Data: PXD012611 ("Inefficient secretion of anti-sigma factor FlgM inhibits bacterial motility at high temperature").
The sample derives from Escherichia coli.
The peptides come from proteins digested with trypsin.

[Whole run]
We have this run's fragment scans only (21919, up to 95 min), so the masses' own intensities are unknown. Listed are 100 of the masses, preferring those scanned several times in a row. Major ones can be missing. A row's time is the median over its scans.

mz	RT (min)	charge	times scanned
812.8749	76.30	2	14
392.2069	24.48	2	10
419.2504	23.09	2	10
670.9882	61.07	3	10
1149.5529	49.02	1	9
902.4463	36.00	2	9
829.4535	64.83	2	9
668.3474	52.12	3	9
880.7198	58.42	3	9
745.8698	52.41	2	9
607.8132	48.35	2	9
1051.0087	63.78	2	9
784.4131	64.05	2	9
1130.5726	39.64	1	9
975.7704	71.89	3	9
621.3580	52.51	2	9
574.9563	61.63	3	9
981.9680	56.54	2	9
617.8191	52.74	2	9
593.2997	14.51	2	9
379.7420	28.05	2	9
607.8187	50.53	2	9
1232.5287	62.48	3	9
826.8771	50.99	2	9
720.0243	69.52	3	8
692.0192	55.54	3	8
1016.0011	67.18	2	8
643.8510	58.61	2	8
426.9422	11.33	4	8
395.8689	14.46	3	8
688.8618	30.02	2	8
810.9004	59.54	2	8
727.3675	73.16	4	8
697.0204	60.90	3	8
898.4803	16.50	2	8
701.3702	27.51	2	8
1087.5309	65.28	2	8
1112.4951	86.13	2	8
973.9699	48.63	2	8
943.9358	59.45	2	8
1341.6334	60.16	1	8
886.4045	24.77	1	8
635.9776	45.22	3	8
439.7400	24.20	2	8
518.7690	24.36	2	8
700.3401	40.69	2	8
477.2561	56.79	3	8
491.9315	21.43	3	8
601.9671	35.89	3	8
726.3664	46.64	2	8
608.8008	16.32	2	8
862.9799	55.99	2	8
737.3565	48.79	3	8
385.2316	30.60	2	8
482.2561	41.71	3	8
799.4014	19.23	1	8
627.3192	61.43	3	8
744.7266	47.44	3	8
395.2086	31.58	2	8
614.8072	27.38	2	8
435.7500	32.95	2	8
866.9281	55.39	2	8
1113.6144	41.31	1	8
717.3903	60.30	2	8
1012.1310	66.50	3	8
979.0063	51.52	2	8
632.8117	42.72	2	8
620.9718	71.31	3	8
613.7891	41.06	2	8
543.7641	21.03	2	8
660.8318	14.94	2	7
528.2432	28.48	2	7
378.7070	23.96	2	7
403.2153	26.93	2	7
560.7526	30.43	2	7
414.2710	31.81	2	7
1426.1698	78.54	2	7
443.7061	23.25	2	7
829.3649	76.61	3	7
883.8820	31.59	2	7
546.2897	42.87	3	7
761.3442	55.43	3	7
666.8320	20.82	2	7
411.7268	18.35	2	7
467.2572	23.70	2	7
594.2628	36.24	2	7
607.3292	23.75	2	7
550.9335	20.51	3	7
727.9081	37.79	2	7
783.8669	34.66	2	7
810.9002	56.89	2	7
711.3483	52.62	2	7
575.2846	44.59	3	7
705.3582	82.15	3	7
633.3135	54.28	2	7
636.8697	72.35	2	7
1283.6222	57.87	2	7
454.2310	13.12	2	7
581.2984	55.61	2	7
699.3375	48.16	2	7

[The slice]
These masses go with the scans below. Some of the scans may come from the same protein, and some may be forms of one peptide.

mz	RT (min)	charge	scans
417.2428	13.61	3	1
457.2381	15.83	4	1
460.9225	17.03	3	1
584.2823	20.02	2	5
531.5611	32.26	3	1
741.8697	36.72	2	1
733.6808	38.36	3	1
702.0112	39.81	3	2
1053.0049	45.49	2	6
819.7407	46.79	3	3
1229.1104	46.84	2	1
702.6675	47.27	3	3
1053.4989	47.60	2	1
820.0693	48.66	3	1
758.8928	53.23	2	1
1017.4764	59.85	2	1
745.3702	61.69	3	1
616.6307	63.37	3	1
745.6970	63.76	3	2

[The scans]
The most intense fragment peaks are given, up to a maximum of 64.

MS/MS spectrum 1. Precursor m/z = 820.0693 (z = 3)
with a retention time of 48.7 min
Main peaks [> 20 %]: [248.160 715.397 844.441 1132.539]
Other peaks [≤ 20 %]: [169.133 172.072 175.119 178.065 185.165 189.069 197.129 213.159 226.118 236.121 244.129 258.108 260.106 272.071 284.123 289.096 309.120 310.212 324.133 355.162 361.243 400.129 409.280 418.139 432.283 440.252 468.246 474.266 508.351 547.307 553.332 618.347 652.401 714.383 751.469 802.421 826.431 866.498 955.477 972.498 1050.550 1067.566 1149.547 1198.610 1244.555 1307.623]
Assigned peaks: 248.160 (y2 +TK); 361.243 (y3 +L); 432.283 (y4 +A); 547.307 (y5 +N[+0.9840]); 618.347 (y6 +A); 715.397 (y7 +P); 844.441 (y8 +E); 972.498 (y9 +Q); 1132.539 (y10 +C[+57.0215]); 244.129 (b2 +DK); 440.252 (b4 +PV); 553.332 (b5 +I); 652.401 (b6 +V); 751.469 (b7 +V); 866.498 (b8 +D); 1067.566 (b11 +GSG); 1198.610 (b12 +M); 826.431 (y8-H2O); 955.477 (y9-NH3); 226.118 (b2-H2O); 1050.550 (b11-NH3); 169.133 (int(PV-CO)); 185.165 (int(VI-CO)); 189.069 (int(GM)); 197.129 (int(PV)); 213.159 (int(VI)); 258.108 (int(QE)); 260.106 (int(MQ)); 284.123 (int(PAN[+0.9840])); 289.096 (int(QC[+57.0215])); 310.212 (int(PVI)); 355.162 (int(QEP)); 400.129 (int(C[+57.0215]QE-H2O)); 409.280 (int(PVIV)); 418.139 (int(C[+57.0215]QE)); 468.246 (int(PAN[+0.9840]AL)); 508.351 (int(PVIVV))
Best hit: DKPVIVVDGSGMQC[+57.0215]QEPAN[+0.9840]ALTK
ID confidence: 99%
Other possibilities: none in contention
Source protein: Uncharacterized protein YibN (yibN, P0AG29)

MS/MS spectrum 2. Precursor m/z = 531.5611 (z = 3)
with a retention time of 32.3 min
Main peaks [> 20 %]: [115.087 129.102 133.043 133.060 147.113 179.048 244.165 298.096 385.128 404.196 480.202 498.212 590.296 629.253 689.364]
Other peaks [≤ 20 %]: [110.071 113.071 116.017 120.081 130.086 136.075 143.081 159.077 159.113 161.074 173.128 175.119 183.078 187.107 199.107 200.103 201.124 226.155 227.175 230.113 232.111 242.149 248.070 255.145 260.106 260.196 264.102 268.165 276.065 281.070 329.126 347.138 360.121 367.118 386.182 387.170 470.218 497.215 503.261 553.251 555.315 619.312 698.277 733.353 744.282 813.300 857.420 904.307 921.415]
Assigned peaks: 147.113 (y1 +K); 244.165 (y2 +P); 404.196 (y3 +C[+57.0215]); 503.261 (y4 +V); 590.296 (y5 +S); 689.364 (y6 +V); 298.096 (b2 +C[+57.0215]H); 385.128 (b3 +S); 498.212 (b4 +I); 629.253 (b5 +M); 744.282 (b6 +N[+0.9840]); 904.307 (b7 +C[+57.0215]); 129.102 (y1-H2O); 130.086 (y1-NH3); 226.155 (y2-H2O); 386.182 (y3-H2O); 387.170 (y3-NH3); 367.118 (b3-H2O); 480.202 (b4-H2O); 133.043 (a1); 470.218 (a4); 159.113 (int(VS-CO)); 173.128 (int(SI-CO)); 187.107 (int(VS)); 201.124 (int(SI)); 232.111 (int(C[+57.0215]V-CO)); 248.070 (int(N[+0.9840]C[+57.0215]-CO)); 260.106 (int(C[+57.0215]V)); 276.065 (int(N[+0.9840]C[+57.0215])); 329.126 (int(C[+57.0215]VS-H2O)); 347.138 (int(C[+57.0215]VS)); 110.071 (immonium H)
Best hit: C[+57.0215]HSIMN[+0.9840]C[+57.0215]VSVC[+57.0215]PK
ID confidence: 99%
Other possibilities: none in contention
Source protein: Succinate dehydrogenase iron-sulfur subunit (sdhB, P07014)

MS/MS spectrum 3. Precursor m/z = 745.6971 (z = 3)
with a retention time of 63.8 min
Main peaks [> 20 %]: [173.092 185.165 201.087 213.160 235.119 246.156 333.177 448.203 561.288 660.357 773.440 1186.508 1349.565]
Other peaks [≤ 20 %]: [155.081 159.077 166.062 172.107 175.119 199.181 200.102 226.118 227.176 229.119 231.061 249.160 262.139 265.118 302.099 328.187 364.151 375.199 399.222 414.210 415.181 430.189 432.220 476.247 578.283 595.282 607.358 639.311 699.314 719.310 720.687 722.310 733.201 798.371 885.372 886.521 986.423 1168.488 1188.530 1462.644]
Assigned peaks: 262.139 (y2 +DK); 333.177 (y3 +A); 448.203 (y4 +N[+0.9840]); 561.288 (y5 +L); 660.357 (y6 +V); 773.440 (y7 +I); 886.521 (y8 +I); 201.087 (b2 +AE); 364.151 (b3 +Y); 699.314 (b6 +TPH); 798.371 (b7 +V); 1186.508 (b11); 1349.565 (b12 +Y); 1462.644 (b13 +I); 430.189 (y4-H2O); 1168.488 (b11-H2O); 173.092 (a2); 159.077 (int(TG)); 185.165 (int(IV-CO)); 199.181 (int(II-CO)); 213.160 (int(IV)); 227.176 (int(II)); 229.119 (int(LN[+0.9840])); 235.119 (int(PH)); 265.118 (int(YT)); 302.099 (int(N[+0.9840]AD)); 328.187 (int(VLN[+0.9840])); 399.222 (int(VLN[+0.9840]A)); 415.181 (int(LN[+0.9840]AD))
Best hit: AEYTPHVDTGDYIIVLN[+0.9840]ADK
ID confidence: 99%
Other possibilities: none in contention
Source protein: Large ribosomal subunit protein uL13 (rplM, P0AA12)

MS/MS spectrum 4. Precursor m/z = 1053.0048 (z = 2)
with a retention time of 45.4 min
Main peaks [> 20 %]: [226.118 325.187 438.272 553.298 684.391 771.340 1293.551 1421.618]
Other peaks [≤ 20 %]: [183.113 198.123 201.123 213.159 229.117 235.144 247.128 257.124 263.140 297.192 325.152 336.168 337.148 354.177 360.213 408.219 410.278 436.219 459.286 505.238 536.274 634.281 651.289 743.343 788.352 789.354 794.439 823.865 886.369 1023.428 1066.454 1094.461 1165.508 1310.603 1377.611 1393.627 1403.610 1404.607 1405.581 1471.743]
Assigned peaks: 247.128 (y2 +DI); 360.213 (y3 +L); 459.286 (y4 +V); 684.391 (y6 +PQ); 1471.743 (y13); 263.140 (b2 +VY); 505.238 (b5 +AGN); 634.281 (b6 +E); 771.340 (b7 +H); 886.369 (b8 +N[+0.9840]); 1023.428 (b9 +H); 1094.461 (b10 +A); 1165.508 (b11 +A); 1293.551 (b12 +Q); 1421.618 (b13 +Q); 823.865 (b15^2 +PQ); 229.117 (y2-H2O); 794.439 (y7-H2O); 1403.610 (b13-H2O); 1404.607 (b13-NH3); 235.144 (a2); 743.343 (a7); 1393.627 (a13); 198.123 (int(QP-CO)); 213.159 (int(VL)); 226.118 (int(QP)); 257.124 (int(QQ)); 325.187 (int(PQV)); 354.177 (int(QQP)); 438.272 (int(PQVL)); 553.298 (int(PQVLD))
Best hit: VYAGNEHN[+0.9840]HAAQQPQVLDI
ID confidence: 99%
Other possibilities: none in contention
Source protein: Large ribosomal subunit protein uL13 (rplM, P0AA12)

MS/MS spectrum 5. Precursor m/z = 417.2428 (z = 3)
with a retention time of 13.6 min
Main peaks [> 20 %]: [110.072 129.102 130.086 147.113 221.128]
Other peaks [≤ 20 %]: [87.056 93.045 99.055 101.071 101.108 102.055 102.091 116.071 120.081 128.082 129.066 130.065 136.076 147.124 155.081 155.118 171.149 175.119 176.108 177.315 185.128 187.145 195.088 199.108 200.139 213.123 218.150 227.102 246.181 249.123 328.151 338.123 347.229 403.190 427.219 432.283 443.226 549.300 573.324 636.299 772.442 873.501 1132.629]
Assigned peaks: 147.113 (y1 +K); 246.181 (y2 +V); 347.229 (y3 +T); 573.324 (y5 +PE); 873.501 (y8 +TAK); 549.300 (b5); 129.102 (y1-H2O); 130.086 (y1-NH3); 213.123 (b2-NH3); 101.108 (a1); 328.151 (int(PET)); 427.219 (int(PETV)); 102.055 (immonium E); 120.081 (immonium F)
Best hit: KTFTAKPETVK
ID confidence: 99%
Other possibilities: none in contention
Source protein: Large ribosomal subunit protein uL13 (rplM, P0AA12)

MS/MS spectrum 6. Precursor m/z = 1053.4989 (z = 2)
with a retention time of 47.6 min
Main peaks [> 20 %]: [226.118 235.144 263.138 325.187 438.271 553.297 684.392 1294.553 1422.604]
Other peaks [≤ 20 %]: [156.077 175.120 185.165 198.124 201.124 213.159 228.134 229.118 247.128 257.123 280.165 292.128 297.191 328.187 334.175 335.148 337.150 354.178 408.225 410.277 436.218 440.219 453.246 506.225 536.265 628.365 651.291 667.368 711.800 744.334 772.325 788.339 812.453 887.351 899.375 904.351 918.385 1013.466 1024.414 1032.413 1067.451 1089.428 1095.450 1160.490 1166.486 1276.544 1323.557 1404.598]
Relative to scan 4, this peptide measures about 0.99 Da heavier. Recurring here: scan 4's b2, y2 and y6. Moved by the same mass: that scan's b5 to 506.225, b7 to 772.325, b8 to 887.351, b9 to 1024.414, b10 to 1095.450.
Assigned peaks: 247.128 (y2 +DI); 684.392 (y6); 812.453 (y7 +Q); 263.138 (b2 +VY); 334.175 (b3 +A); 506.225 (b5 +GN[+0.9840]); 772.325 (b7 +EH); 887.351 (b8 +N[+0.9840]); 1024.414 (b9 +H); 1095.450 (b10 +A); 1166.486 (b11 +A); 1294.553 (b12 +Q); 1422.604 (b13 +Q); 711.800 (b13^2); 229.118 (y2-H2O); 667.368 (y6-NH3); 1276.544 (b12-H2O); 1404.598 (b13-H2O); 235.144 (a2); 744.334 (a7); 1067.451 (a10); 185.165 (int(VL-CO)); 198.124 (int(QP-CO)); 213.159 (int(VL)); 226.118 (int(QP)); 228.134 (int(QV)); 257.123 (int(QQ)); 292.128 (int(YAG)); 325.187 (int(PQV)); 328.187 (int(VLD)); 354.178 (int(QQP)); 438.271 (int(PQVL)); 453.246 (int(QPQV)); 553.297 (int(PQVLD))
Best hit: VYAGN[+0.9840]EHN[+0.9840]HAAQQPQVLDI
ID confidence: 95%
Other possibilities: none in contention
Source protein: Large ribosomal subunit protein uL13 (rplM, P0AA12)

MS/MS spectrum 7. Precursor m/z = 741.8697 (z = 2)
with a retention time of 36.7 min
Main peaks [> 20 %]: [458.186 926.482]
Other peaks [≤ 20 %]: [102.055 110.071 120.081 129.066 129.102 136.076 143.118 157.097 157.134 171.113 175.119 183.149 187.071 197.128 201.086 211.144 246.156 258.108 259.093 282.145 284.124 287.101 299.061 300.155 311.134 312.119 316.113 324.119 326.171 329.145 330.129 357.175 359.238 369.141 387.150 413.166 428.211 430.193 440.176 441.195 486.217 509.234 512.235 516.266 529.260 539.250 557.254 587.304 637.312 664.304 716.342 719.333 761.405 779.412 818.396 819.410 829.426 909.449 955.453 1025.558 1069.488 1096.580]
Assigned peaks: 516.266 (y4); 587.304 (y5 +A); 716.342 (y6 +E); 829.426 (y7 +L); 926.482 (y8 +P); 1025.558 (y9 +V); 1096.580 (y10 +A); 129.066 (b2 +AG); 258.108 (b3 +E); 387.150 (b4 +E); 458.186 (b5 +A); 557.254 (b6 +V); 909.449 (y8-NH3); 369.141 (b4-H2O); 440.176 (b5-H2O); 539.250 (b6-H2O); 430.193 (a5); 529.260 (a6); 143.118 (int(AV-CO)); 171.113 (int(AV)); 183.149 (int(PL-CO)); 187.071 (int(GE)); 197.128 (int(VP)); 201.086 (int(EA)); 211.144 (int(PL)); 259.093 (int(EE)); 282.145 (int(EAV-H2O)); 300.155 (int(EAV)); 312.119 (int(EEA-H2O)); 316.113 (int(GEE)); 330.129 (int(EEA)); 102.055 (immonium E); 110.071 (immonium H); 120.081 (immonium F)
Best hit: AGEEAVPLEAGHRF
ID confidence: 99%
Other possibilities: none in contention
Source protein: Peptidase E (pepE, P0A7C7)

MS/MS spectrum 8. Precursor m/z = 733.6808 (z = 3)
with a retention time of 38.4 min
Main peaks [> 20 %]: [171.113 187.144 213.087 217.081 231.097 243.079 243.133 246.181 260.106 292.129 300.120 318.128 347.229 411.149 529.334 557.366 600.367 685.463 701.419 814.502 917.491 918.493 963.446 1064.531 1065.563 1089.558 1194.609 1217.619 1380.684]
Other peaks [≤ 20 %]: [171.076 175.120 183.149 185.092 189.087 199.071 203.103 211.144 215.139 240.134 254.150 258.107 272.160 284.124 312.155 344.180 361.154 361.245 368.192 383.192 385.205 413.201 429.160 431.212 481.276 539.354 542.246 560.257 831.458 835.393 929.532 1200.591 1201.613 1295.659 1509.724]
Assigned peaks: 246.181 (y2 +VK); 347.229 (y3 +T); 557.366 (y5 +PL); 685.463 (y6 +K); 814.502 (y7 +E); 929.532 (y8 +D); 1089.558 (y9 +C[+57.0215]); 1217.619 (y10 +Q); 1380.684 (y11 +Y); 1509.724 (y12 +E); 260.106 (b2 +MQ); 361.154 (b3 +T); 539.354 (y5-H2O); 1200.591 (y10-NH3); 243.079 (b2-NH3); 300.120 (int(TDT-H2O)); 318.128 (int(TDT)); 344.180 (int(TLE)); 431.212 (int(TDTL))
Best hit: MQTDTLEYQC[+57.0215]DEKPLTVK
ID confidence: 99%
Other possibilities: none in contention
Source protein: Membrane-bound lysozyme inhibitor of C-type lysozyme (mliC, P28224)

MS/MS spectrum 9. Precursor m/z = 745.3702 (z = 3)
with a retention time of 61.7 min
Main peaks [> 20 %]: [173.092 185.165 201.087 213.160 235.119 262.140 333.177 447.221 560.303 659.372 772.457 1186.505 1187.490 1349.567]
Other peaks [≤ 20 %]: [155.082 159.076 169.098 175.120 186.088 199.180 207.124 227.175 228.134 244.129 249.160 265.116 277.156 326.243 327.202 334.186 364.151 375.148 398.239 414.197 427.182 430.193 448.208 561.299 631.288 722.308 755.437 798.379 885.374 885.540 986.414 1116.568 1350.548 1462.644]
Against scan 3, the neutral mass is about 0.98 Da lighter. Recurring here: that scan's b2, b3, b7, b11, b12, b13, y2 and y3. Shifted by that mass: that scan's y4 to 447.221, y5 to 560.303, y6 to 659.372, y7 to 772.457, y8 to 885.540.
Assigned peaks: 262.140 (y2 +DK); 333.177 (y3 +A); 447.221 (y4 +N); 560.303 (y5 +L); 659.372 (y6 +V); 772.457 (y7 +I); 885.540 (y8 +I); 201.087 (b2 +AE); 364.151 (b3 +Y); 798.379 (b7); 1186.505 (b11); 1349.567 (b12 +Y); 1462.644 (b13 +I); 244.129 (y2-H2O); 430.193 (y4-NH3); 755.437 (y7-NH3); 173.092 (a2); 159.076 (int(TG)); 185.165 (int(IV-CO)); 186.088 (int(NA)); 199.180 (int(II-CO)); 207.124 (int(PH-CO)); 213.160 (int(IV)); 227.175 (int(II)); 228.134 (int(LN)); 235.119 (int(PH)); 249.160 (int(YI-CO)); 265.116 (int(YT)); 277.156 (int(YI)); 326.243 (int(IIV)); 327.202 (int(VLN)); 334.186 (int(PHV)); 398.239 (int(VLNA)); 414.197 (int(LNAD))
Best hit: AEYTPHVDTGDYIIVLNADK
ID confidence: 99%
Other possibilities: none in contention
Source protein: Large ribosomal subunit protein uL13 (rplM, P0AA12)

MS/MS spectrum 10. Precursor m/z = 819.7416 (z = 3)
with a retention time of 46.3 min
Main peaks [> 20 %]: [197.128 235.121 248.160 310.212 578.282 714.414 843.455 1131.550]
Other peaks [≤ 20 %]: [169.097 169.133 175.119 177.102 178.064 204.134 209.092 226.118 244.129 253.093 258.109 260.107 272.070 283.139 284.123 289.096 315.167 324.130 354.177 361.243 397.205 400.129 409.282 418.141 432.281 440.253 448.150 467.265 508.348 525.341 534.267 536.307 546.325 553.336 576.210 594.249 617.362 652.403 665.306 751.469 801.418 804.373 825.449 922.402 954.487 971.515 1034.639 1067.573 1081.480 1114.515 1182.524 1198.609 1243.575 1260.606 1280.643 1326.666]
Relative to scan 1, the neutral mass is about 0.98 Da lighter. Shared peaks include that scan's b5, b6, b7, b11, b12, y2, y3 and y4. Moved by the same mass: that scan's y5 to 546.325, y6 to 617.362, y7 to 714.414, y8 to 843.455, y9 to 971.515.
Assigned peaks: 248.160 (y2 +TK); 361.243 (y3 +L); 432.281 (y4 +A); 546.325 (y5 +N); 617.362 (y6 +A); 714.414 (y7 +P); 843.455 (y8 +E); 971.515 (y9 +Q); 1131.550 (y10 +C[+57.0215]); 244.129 (b2 +DK); 440.253 (b4 +PV); 553.336 (b5 +I); 652.403 (b6 +V); 751.469 (b7 +V); 1067.573 (b11); 1198.609 (b12 +M); 1326.666 (b13 +Q); 825.449 (y8-H2O); 954.487 (y9-NH3); 1114.515 (y10-NH3); 226.118 (b2-H2O); 536.307 (b5-NH3); 525.341 (a5); 169.097 (int(PA)); 169.133 (int(PV-CO)); 197.128 (int(PV)); 258.109 (int(QE)); 260.107 (int(MQ)); 283.139 (int(PAN)); 289.096 (int(QC[+57.0215])); 310.212 (int(PVI)); 354.177 (int(PANA)); 400.129 (int(C[+57.0215]QE-H2O)); 409.282 (int(PVIV)); 418.141 (int(C[+57.0215]QE)); 508.348 (int(PVIVV))
Best hit: DKPVIVVDGSGMQC[+57.0215]QEPANALTK
ID confidence: 99%
Other possibilities: none in contention
Source protein: Uncharacterized protein YibN (yibN, P0AG29)

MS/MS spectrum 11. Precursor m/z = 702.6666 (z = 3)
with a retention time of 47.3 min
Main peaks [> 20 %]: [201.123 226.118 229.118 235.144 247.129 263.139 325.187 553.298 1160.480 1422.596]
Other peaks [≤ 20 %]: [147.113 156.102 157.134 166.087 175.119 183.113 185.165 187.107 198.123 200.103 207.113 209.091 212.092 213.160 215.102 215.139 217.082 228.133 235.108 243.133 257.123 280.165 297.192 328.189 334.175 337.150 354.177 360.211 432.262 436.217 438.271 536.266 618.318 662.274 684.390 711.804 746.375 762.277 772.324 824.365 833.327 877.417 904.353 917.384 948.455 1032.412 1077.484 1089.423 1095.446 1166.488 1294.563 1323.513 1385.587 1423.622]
The same neutral mass as scan 6, at another charge and at about the same time. Recurring here: that scan's b3, b7, b10, b11, b13, b13^2, y2 and y6.
Assigned peaks: 247.129 (y2 +DI); 360.211 (y3 +L); 684.390 (y6 +PQV); 263.139 (b2 +VY); 334.175 (b3 +A); 772.324 (b7); 1095.446 (b10 +N[+0.9840]HA); 1166.488 (b11 +A); 1422.596 (b13 +QQ); 711.804 (b13^2); 824.365 (b15^2 +PQ); 229.118 (y2-H2O); 235.144 (a2); 325.187 (int(PQV)); 328.189 (int(VLD)); 354.177 (int(QQP)); 438.271 (int(PQVL)); 553.298 (int(PQVLD))
Best hit: VYAGN[+0.9840]EHN[+0.9840]HAAQQPQVLDI
ID confidence: 90%
Other possibilities: none in contention
Source protein: Large ribosomal subunit protein uL13 (rplM, P0AA12)

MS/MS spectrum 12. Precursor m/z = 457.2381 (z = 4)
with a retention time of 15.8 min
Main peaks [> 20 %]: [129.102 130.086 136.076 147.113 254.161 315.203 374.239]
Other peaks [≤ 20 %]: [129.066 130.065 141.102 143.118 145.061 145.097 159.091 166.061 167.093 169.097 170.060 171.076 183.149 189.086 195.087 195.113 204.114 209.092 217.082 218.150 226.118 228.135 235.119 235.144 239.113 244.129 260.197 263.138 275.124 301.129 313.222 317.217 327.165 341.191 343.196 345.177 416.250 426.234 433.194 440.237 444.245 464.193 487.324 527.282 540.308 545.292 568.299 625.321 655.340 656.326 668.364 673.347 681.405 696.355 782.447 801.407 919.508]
Assigned peaks: 147.113 (y1 +K); 260.197 (y2 +I); 317.217 (y3 +G); 374.239 (y4 +G); 487.324 (y5 +I); 681.405 (y7 +GH); 782.447 (y8 +T); 919.508 (y9 +H); 217.082 (b2 +TD); 345.177 (b3 +K); 444.245 (b4 +V); 129.102 (y1-H2O); 130.086 (y1-NH3); 327.165 (b3-H2O); 426.234 (b4-H2O); 189.086 (a2); 416.250 (a4); 228.135 (int(IGG)); 343.196 (int(DKV)); 433.194 (int(HHTG)); 464.193 (int(YYH)); 136.076 (immonium Y)
Best hit: TDKVYYHHTGHIGGIK
ID confidence: 99%
Other possibilities: none in contention
Source protein: Large ribosomal subunit protein uL13 (rplM, P0AA12)

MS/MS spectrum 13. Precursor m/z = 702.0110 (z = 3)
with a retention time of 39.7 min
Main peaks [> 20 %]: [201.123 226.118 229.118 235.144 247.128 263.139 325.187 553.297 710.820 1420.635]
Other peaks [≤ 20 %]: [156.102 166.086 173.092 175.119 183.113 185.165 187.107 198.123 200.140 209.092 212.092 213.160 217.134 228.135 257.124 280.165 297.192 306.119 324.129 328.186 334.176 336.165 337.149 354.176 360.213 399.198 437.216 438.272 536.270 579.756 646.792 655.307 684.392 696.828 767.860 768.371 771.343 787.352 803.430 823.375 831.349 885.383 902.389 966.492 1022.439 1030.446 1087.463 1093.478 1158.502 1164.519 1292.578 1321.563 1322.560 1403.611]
Relative to scan 4, this peptide measures about 0.98 Da lighter. The peaks in common include that scan's b2, b7, y2, y3 and y6. Moved by the same mass: scan 4's b8 to 885.383, b9 to 1022.439, b10 to 1093.478, b11 to 1164.519, b12 to 1292.578.
Assigned peaks: 247.128 (y2 +DI); 360.213 (y3 +L); 684.392 (y6 +PQV); 263.139 (b2 +VY); 334.176 (b3 +A); 771.343 (b7); 885.383 (b8 +N); 1022.439 (b9 +H); 1093.478 (b10 +A); 1164.519 (b11 +A); 1292.578 (b12 +Q); 646.792 (b12^2); 1420.635 (b13 +Q); 710.820 (b13^2); 823.375 (b15^2 +PQ); 229.118 (y2-H2O); 1403.611 (b13-NH3); 235.144 (a2); 185.165 (int(VL-CO)); 198.123 (int(QP-CO)); 200.140 (int(QV-CO)); 213.160 (int(VL)); 226.118 (int(QP)); 228.135 (int(QV)); 257.124 (int(QQ)); 325.187 (int(PQV)); 328.186 (int(VLD)); 354.176 (int(QQP)); 399.198 (int(AAQQ)); 438.272 (int(PQVL)); 553.297 (int(PQVLD))
Best hit: VYAGNEHNHAAQQPQVLDI
ID confidence: 99%
Other possibilities: none in contention
Source protein: Large ribosomal subunit protein uL13 (rplM, P0AA12)

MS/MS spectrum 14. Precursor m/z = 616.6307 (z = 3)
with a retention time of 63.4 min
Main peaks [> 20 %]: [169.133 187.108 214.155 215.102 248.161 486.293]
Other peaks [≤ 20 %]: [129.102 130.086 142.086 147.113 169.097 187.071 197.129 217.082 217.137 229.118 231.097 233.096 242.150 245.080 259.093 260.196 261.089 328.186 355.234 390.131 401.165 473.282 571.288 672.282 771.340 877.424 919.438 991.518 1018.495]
Assigned peaks: none made
Best hit: none found

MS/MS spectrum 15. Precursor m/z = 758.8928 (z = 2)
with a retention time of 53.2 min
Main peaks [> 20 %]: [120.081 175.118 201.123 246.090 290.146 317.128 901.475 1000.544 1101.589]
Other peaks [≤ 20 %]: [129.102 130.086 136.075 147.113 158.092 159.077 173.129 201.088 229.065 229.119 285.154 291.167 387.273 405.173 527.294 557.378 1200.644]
Assigned peaks: 175.118 (y1 +R); 387.273 (y3 +VL); 557.378 (y5 +GL); 901.475 (y8 +NDD); 1000.544 (y9 +V); 1101.589 (y10 +T); 1200.644 (y11 +V); 246.090 (b2 +MN); 317.128 (b3 +A); 158.092 (y1-NH3); 229.065 (b2-NH3); 173.129 (int(VT-CO)); 201.123 (int(VT)); 285.154 (int(NAV))
Best hit: MNAVTVNDDGLVLR
ID confidence: 99%
Other possibilities: none in contention
Source protein: UPF0235 protein YggU (yggU, P52060)

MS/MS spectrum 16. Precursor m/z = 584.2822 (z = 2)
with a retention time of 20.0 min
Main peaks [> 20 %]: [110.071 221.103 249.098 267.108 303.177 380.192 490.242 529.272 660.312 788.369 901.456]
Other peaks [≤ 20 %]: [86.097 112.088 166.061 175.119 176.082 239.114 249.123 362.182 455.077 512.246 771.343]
Assigned peaks: 175.119 (y1 +R); 303.177 (y2 +Q); 529.272 (y4 +PE); 660.312 (y5 +M); 788.369 (y6 +Q); 901.456 (y7 +L); 267.108 (b2 +EH); 380.192 (b3 +L); 512.246 (y4-NH3); 771.343 (y6-NH3); 249.098 (b2-H2O); 362.182 (b3-H2O); 490.242 (b4-H2O); 239.114 (a2); 86.097 (immonium L/I); 110.071 (immonium H); 112.088 (immonium R-NH3)
Best hit: EHLQMPEQR
ID confidence: 99%
Other possibilities: none in contention
Source protein: Succinate dehydrogenase iron-sulfur subunit (sdhB, P07014)

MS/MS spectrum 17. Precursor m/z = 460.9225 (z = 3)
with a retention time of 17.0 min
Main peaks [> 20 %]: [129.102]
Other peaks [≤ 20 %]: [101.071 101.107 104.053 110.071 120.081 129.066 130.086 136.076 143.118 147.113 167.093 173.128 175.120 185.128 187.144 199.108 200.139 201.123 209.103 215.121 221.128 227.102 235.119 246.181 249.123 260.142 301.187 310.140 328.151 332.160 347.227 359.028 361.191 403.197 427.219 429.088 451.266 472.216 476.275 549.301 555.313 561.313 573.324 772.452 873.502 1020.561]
Against scan 5, the neutral mass is about 131.04 Da heavier. The peaks in common include scan 5's y1, y2, y3, y5 and y8.
Assigned peaks: 147.113 (y1 +K); 246.181 (y2 +V); 347.227 (y3 +T); 476.275 (y4 +E); 573.324 (y5 +P); 772.452 (y7 +AK); 873.502 (y8 +T); 1020.561 (y9 +F); 561.313 (y10^2 +T); 260.142 (b2 +MK); 361.191 (b3 +T); 129.102 (y1-H2O); 130.086 (y1-NH3); 555.313 (y5-H2O); 332.160 (b6-NH3^2); 301.187 (int(TAK)); 310.140 (int(PET-H2O)); 328.151 (int(PET)); 427.219 (int(PETV)); 101.107 (immonium K); 104.053 (immonium M); 120.081 (immonium F)
Best hit: MKTFTAKPETVK
ID confidence: 99%
Other possibilities: none in contention
Source protein: Large ribosomal subunit protein uL13 (rplM, P0AA12)

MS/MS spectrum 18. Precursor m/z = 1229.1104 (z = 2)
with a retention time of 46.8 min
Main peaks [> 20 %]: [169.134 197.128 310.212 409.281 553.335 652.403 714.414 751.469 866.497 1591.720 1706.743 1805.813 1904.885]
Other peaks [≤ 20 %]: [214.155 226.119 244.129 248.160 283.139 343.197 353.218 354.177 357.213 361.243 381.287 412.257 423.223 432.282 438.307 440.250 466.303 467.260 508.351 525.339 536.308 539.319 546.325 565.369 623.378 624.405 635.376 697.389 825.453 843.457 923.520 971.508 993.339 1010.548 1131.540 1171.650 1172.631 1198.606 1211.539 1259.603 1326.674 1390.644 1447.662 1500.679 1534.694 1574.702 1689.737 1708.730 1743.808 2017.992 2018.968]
The same neutral mass as scan 10, at another charge. Recurring here: scan 10's y2, y3, y4, y5, y7, y8, y9 and y10.
Assigned peaks: 248.160 (y2 +TK); 361.243 (y3 +L); 432.282 (y4 +A); 546.325 (y5 +N); 714.414 (y7 +PA); 843.457 (y8 +E); 971.508 (y9 +Q); 1131.540 (y10 +C[+57.0215]); 1259.603 (y11 +Q); 1390.644 (y12 +M); 1447.662 (y13 +G); 1534.694 (y14 +S); 1591.720 (y15 +G); 1706.743 (y16 +D); 1805.813 (y17 +V); 1904.885 (y18 +V); 244.129 (b2 +DK); 440.250 (b4 +PV); 553.335 (b5 +I); 652.403 (b6 +V); 751.469 (b7 +V); 866.497 (b8 +D); 923.520 (b9 +G); 1010.548 (b10 +S); 1198.606 (b12 +GM); 1326.674 (b13 +Q); 1743.808 (b16 +C[+57.0215]QE); 697.389 (y7-NH3); 825.453 (y8-H2O); 1574.702 (y15-NH3); 226.119 (b2-H2O); 423.223 (b4-NH3); 536.308 (b5-NH3); 635.376 (b6-NH3); 412.257 (a4); 525.339 (a5); 624.405 (a6); 169.134 (int(PV-CO)); 197.128 (int(PV)); 283.139 (int(PAN)); 310.212 (int(PVI)); 354.177 (int(PANA)); 409.281 (int(PVIV)); 438.307 (int(KPVI)); 467.260 (int(PANAL)); 508.351 (int(PVIVV)); 623.378 (int(PVIVVD))
Best hit: DKPVIVVDGSGMQC[+57.0215]QEPANALTK
ID confidence: 99%
Other possibilities: none in contention
Source protein: Uncharacterized protein YibN (yibN, P0AG29)

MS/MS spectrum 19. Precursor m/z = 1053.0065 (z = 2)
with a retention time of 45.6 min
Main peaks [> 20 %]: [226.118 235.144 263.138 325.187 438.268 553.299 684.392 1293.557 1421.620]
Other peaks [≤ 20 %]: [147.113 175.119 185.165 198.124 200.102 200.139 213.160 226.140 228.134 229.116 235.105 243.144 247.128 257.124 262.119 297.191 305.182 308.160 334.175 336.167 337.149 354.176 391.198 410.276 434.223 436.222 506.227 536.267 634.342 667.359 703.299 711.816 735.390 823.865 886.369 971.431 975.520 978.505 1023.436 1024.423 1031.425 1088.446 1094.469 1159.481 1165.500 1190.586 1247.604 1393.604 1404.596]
The same precursor as scan 4 and at about the same time. A modification may sit on another residue here, which would move the fragments between the two sites. Recurring here: scan 4's b9, b10, b11, b12, b13, b15^2, y2 and y6.
Assigned peaks: 247.128 (y2 +DI); 684.392 (y6); 667.359 (y12^2); 263.138 (b2 +VY); 334.175 (b3 +A); 391.198 (b4 +G); 506.227 (b5 +N[+0.9840]); 886.369 (b8 +EHN); 1023.436 (b9 +H); 1094.469 (b10 +A); 1165.500 (b11 +A); 1293.557 (b12 +Q); 1421.620 (b13 +Q); 823.865 (b15^2 +PQ); 229.116 (y2-H2O); 1404.596 (b13-NH3); 235.144 (a2); 185.165 (int(VL-CO)); 198.124 (int(QP-CO)); 200.102 (int(AQ)); 200.139 (int(QV-CO)); 213.160 (int(VL)); 226.118 (int(QP)); 228.134 (int(QV)); 235.105 (int(YA)); 257.124 (int(QQ)); 325.187 (int(PQV)); 354.176 (int(QQP)); 438.268 (int(PQVL)); 553.299 (int(PQVLD))
Best hit: VYAGN[+0.9840]EHNHAAQQPQVLDI
ID confidence: 85%
Other possibilities: VYAGNEHN[+0.9840]HAAQQPQVLDI, probability 10%
Source protein: Large ribosomal subunit protein uL13 (rplM, P0AA12)

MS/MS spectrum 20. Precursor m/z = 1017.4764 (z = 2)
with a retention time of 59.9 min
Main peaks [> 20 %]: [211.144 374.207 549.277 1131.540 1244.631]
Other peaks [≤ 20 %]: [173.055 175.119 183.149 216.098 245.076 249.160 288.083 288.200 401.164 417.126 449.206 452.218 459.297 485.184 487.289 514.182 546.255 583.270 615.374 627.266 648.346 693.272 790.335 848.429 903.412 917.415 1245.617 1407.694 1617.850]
Assigned peaks: 175.119 (y1 +R); 452.218 (y3 +YN); 549.277 (y4 +P); 648.346 (y5 +V); 848.429 (y7 +AE); 1131.540 (y10 +PAD); 1244.631 (y11 +L); 1407.694 (y12 +Y); 1617.850 (y14 +PI); 173.055 (b2 +GD); 288.083 (b3 +D); 417.126 (b4 +E); 514.182 (b5 +P); 627.266 (b6 +I); 790.335 (b7 +Y); 903.412 (b8 +L); 183.149 (int(PI-CO)); 211.144 (int(PI)); 245.076 (int(DE)); 374.207 (int(PIY)); 487.289 (int(PIYL)); 583.270 (int(PADAEV))
Best hit: GDDEPIYLPADAEVPYNR
ID confidence: 99%
Other possibilities: none in contention
Source protein: Elongation factor P lysine hydroxylase (epmC, P76938)

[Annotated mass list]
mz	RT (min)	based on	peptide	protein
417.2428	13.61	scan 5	KTFTAKPETVK	rplM
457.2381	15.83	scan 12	TDKVYYHHTGHIGGIK	rplM
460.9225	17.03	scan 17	MKTFTAKPETVK	rplM
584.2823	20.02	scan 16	EHLQMPEQR	sdhB
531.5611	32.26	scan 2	C[+57.0215]HSIMN[+0.9840]C[+57.0215]VSVC[+57.0215]PK	sdhB
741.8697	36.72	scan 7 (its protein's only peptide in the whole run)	AGEEAVPLEAGHRF	pepE (rests on one peptide)
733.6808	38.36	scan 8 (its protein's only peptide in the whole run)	MQTDTLEYQC[+57.0215]DEKPLTVK	mliC (rests on one peptide)
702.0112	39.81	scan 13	VYAGNEHNHAAQQPQVLDI	rplM
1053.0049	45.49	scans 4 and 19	VYAGNEHN[+0.9840]HAAQQPQVLDI	rplM
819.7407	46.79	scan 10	DKPVIVVDGSGMQC[+57.0215]QEPANALTK	yibN
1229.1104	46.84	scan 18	DKPVIVVDGSGMQC[+57.0215]QEPANALTK	yibN
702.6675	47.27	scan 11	VYAGN[+0.9840]EHN[+0.9840]HAAQQPQVLDI	rplM
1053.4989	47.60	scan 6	VYAGN[+0.9840]EHN[+0.9840]HAAQQPQVLDI	rplM
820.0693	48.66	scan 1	DKPVIVVDGSGMQC[+57.0215]QEPAN[+0.9840]ALTK	yibN
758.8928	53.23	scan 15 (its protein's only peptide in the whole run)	MNAVTVNDDGLVLR	yggU (rests on one peptide)
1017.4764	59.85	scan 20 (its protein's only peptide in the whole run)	GDDEPIYLPADAEVPYNR	epmC (rests on one peptide)
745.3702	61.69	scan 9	AEYTPHVDTGDYIIVLNADK	rplM
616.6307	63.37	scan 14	unknown	-
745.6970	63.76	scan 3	AEYTPHVDTGDYIIVLN[+0.9840]ADK	rplM

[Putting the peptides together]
- Scans 2 and 16: 2 peptides of Succinate dehydrogenase iron-sulfur subunit (sdhB, P07014). These scans cover residues 132-140 and 206-218 of its 238 residues.
- Scans 3, 4, 5, 6, 9, 11, 12, 13, 17 and 19: 5 peptides of Large ribosomal subunit protein uL13 (rplM, P0AA12). These scans cover residues 1-12, 42-61, 70-85 and 124-142 of its 142 residues.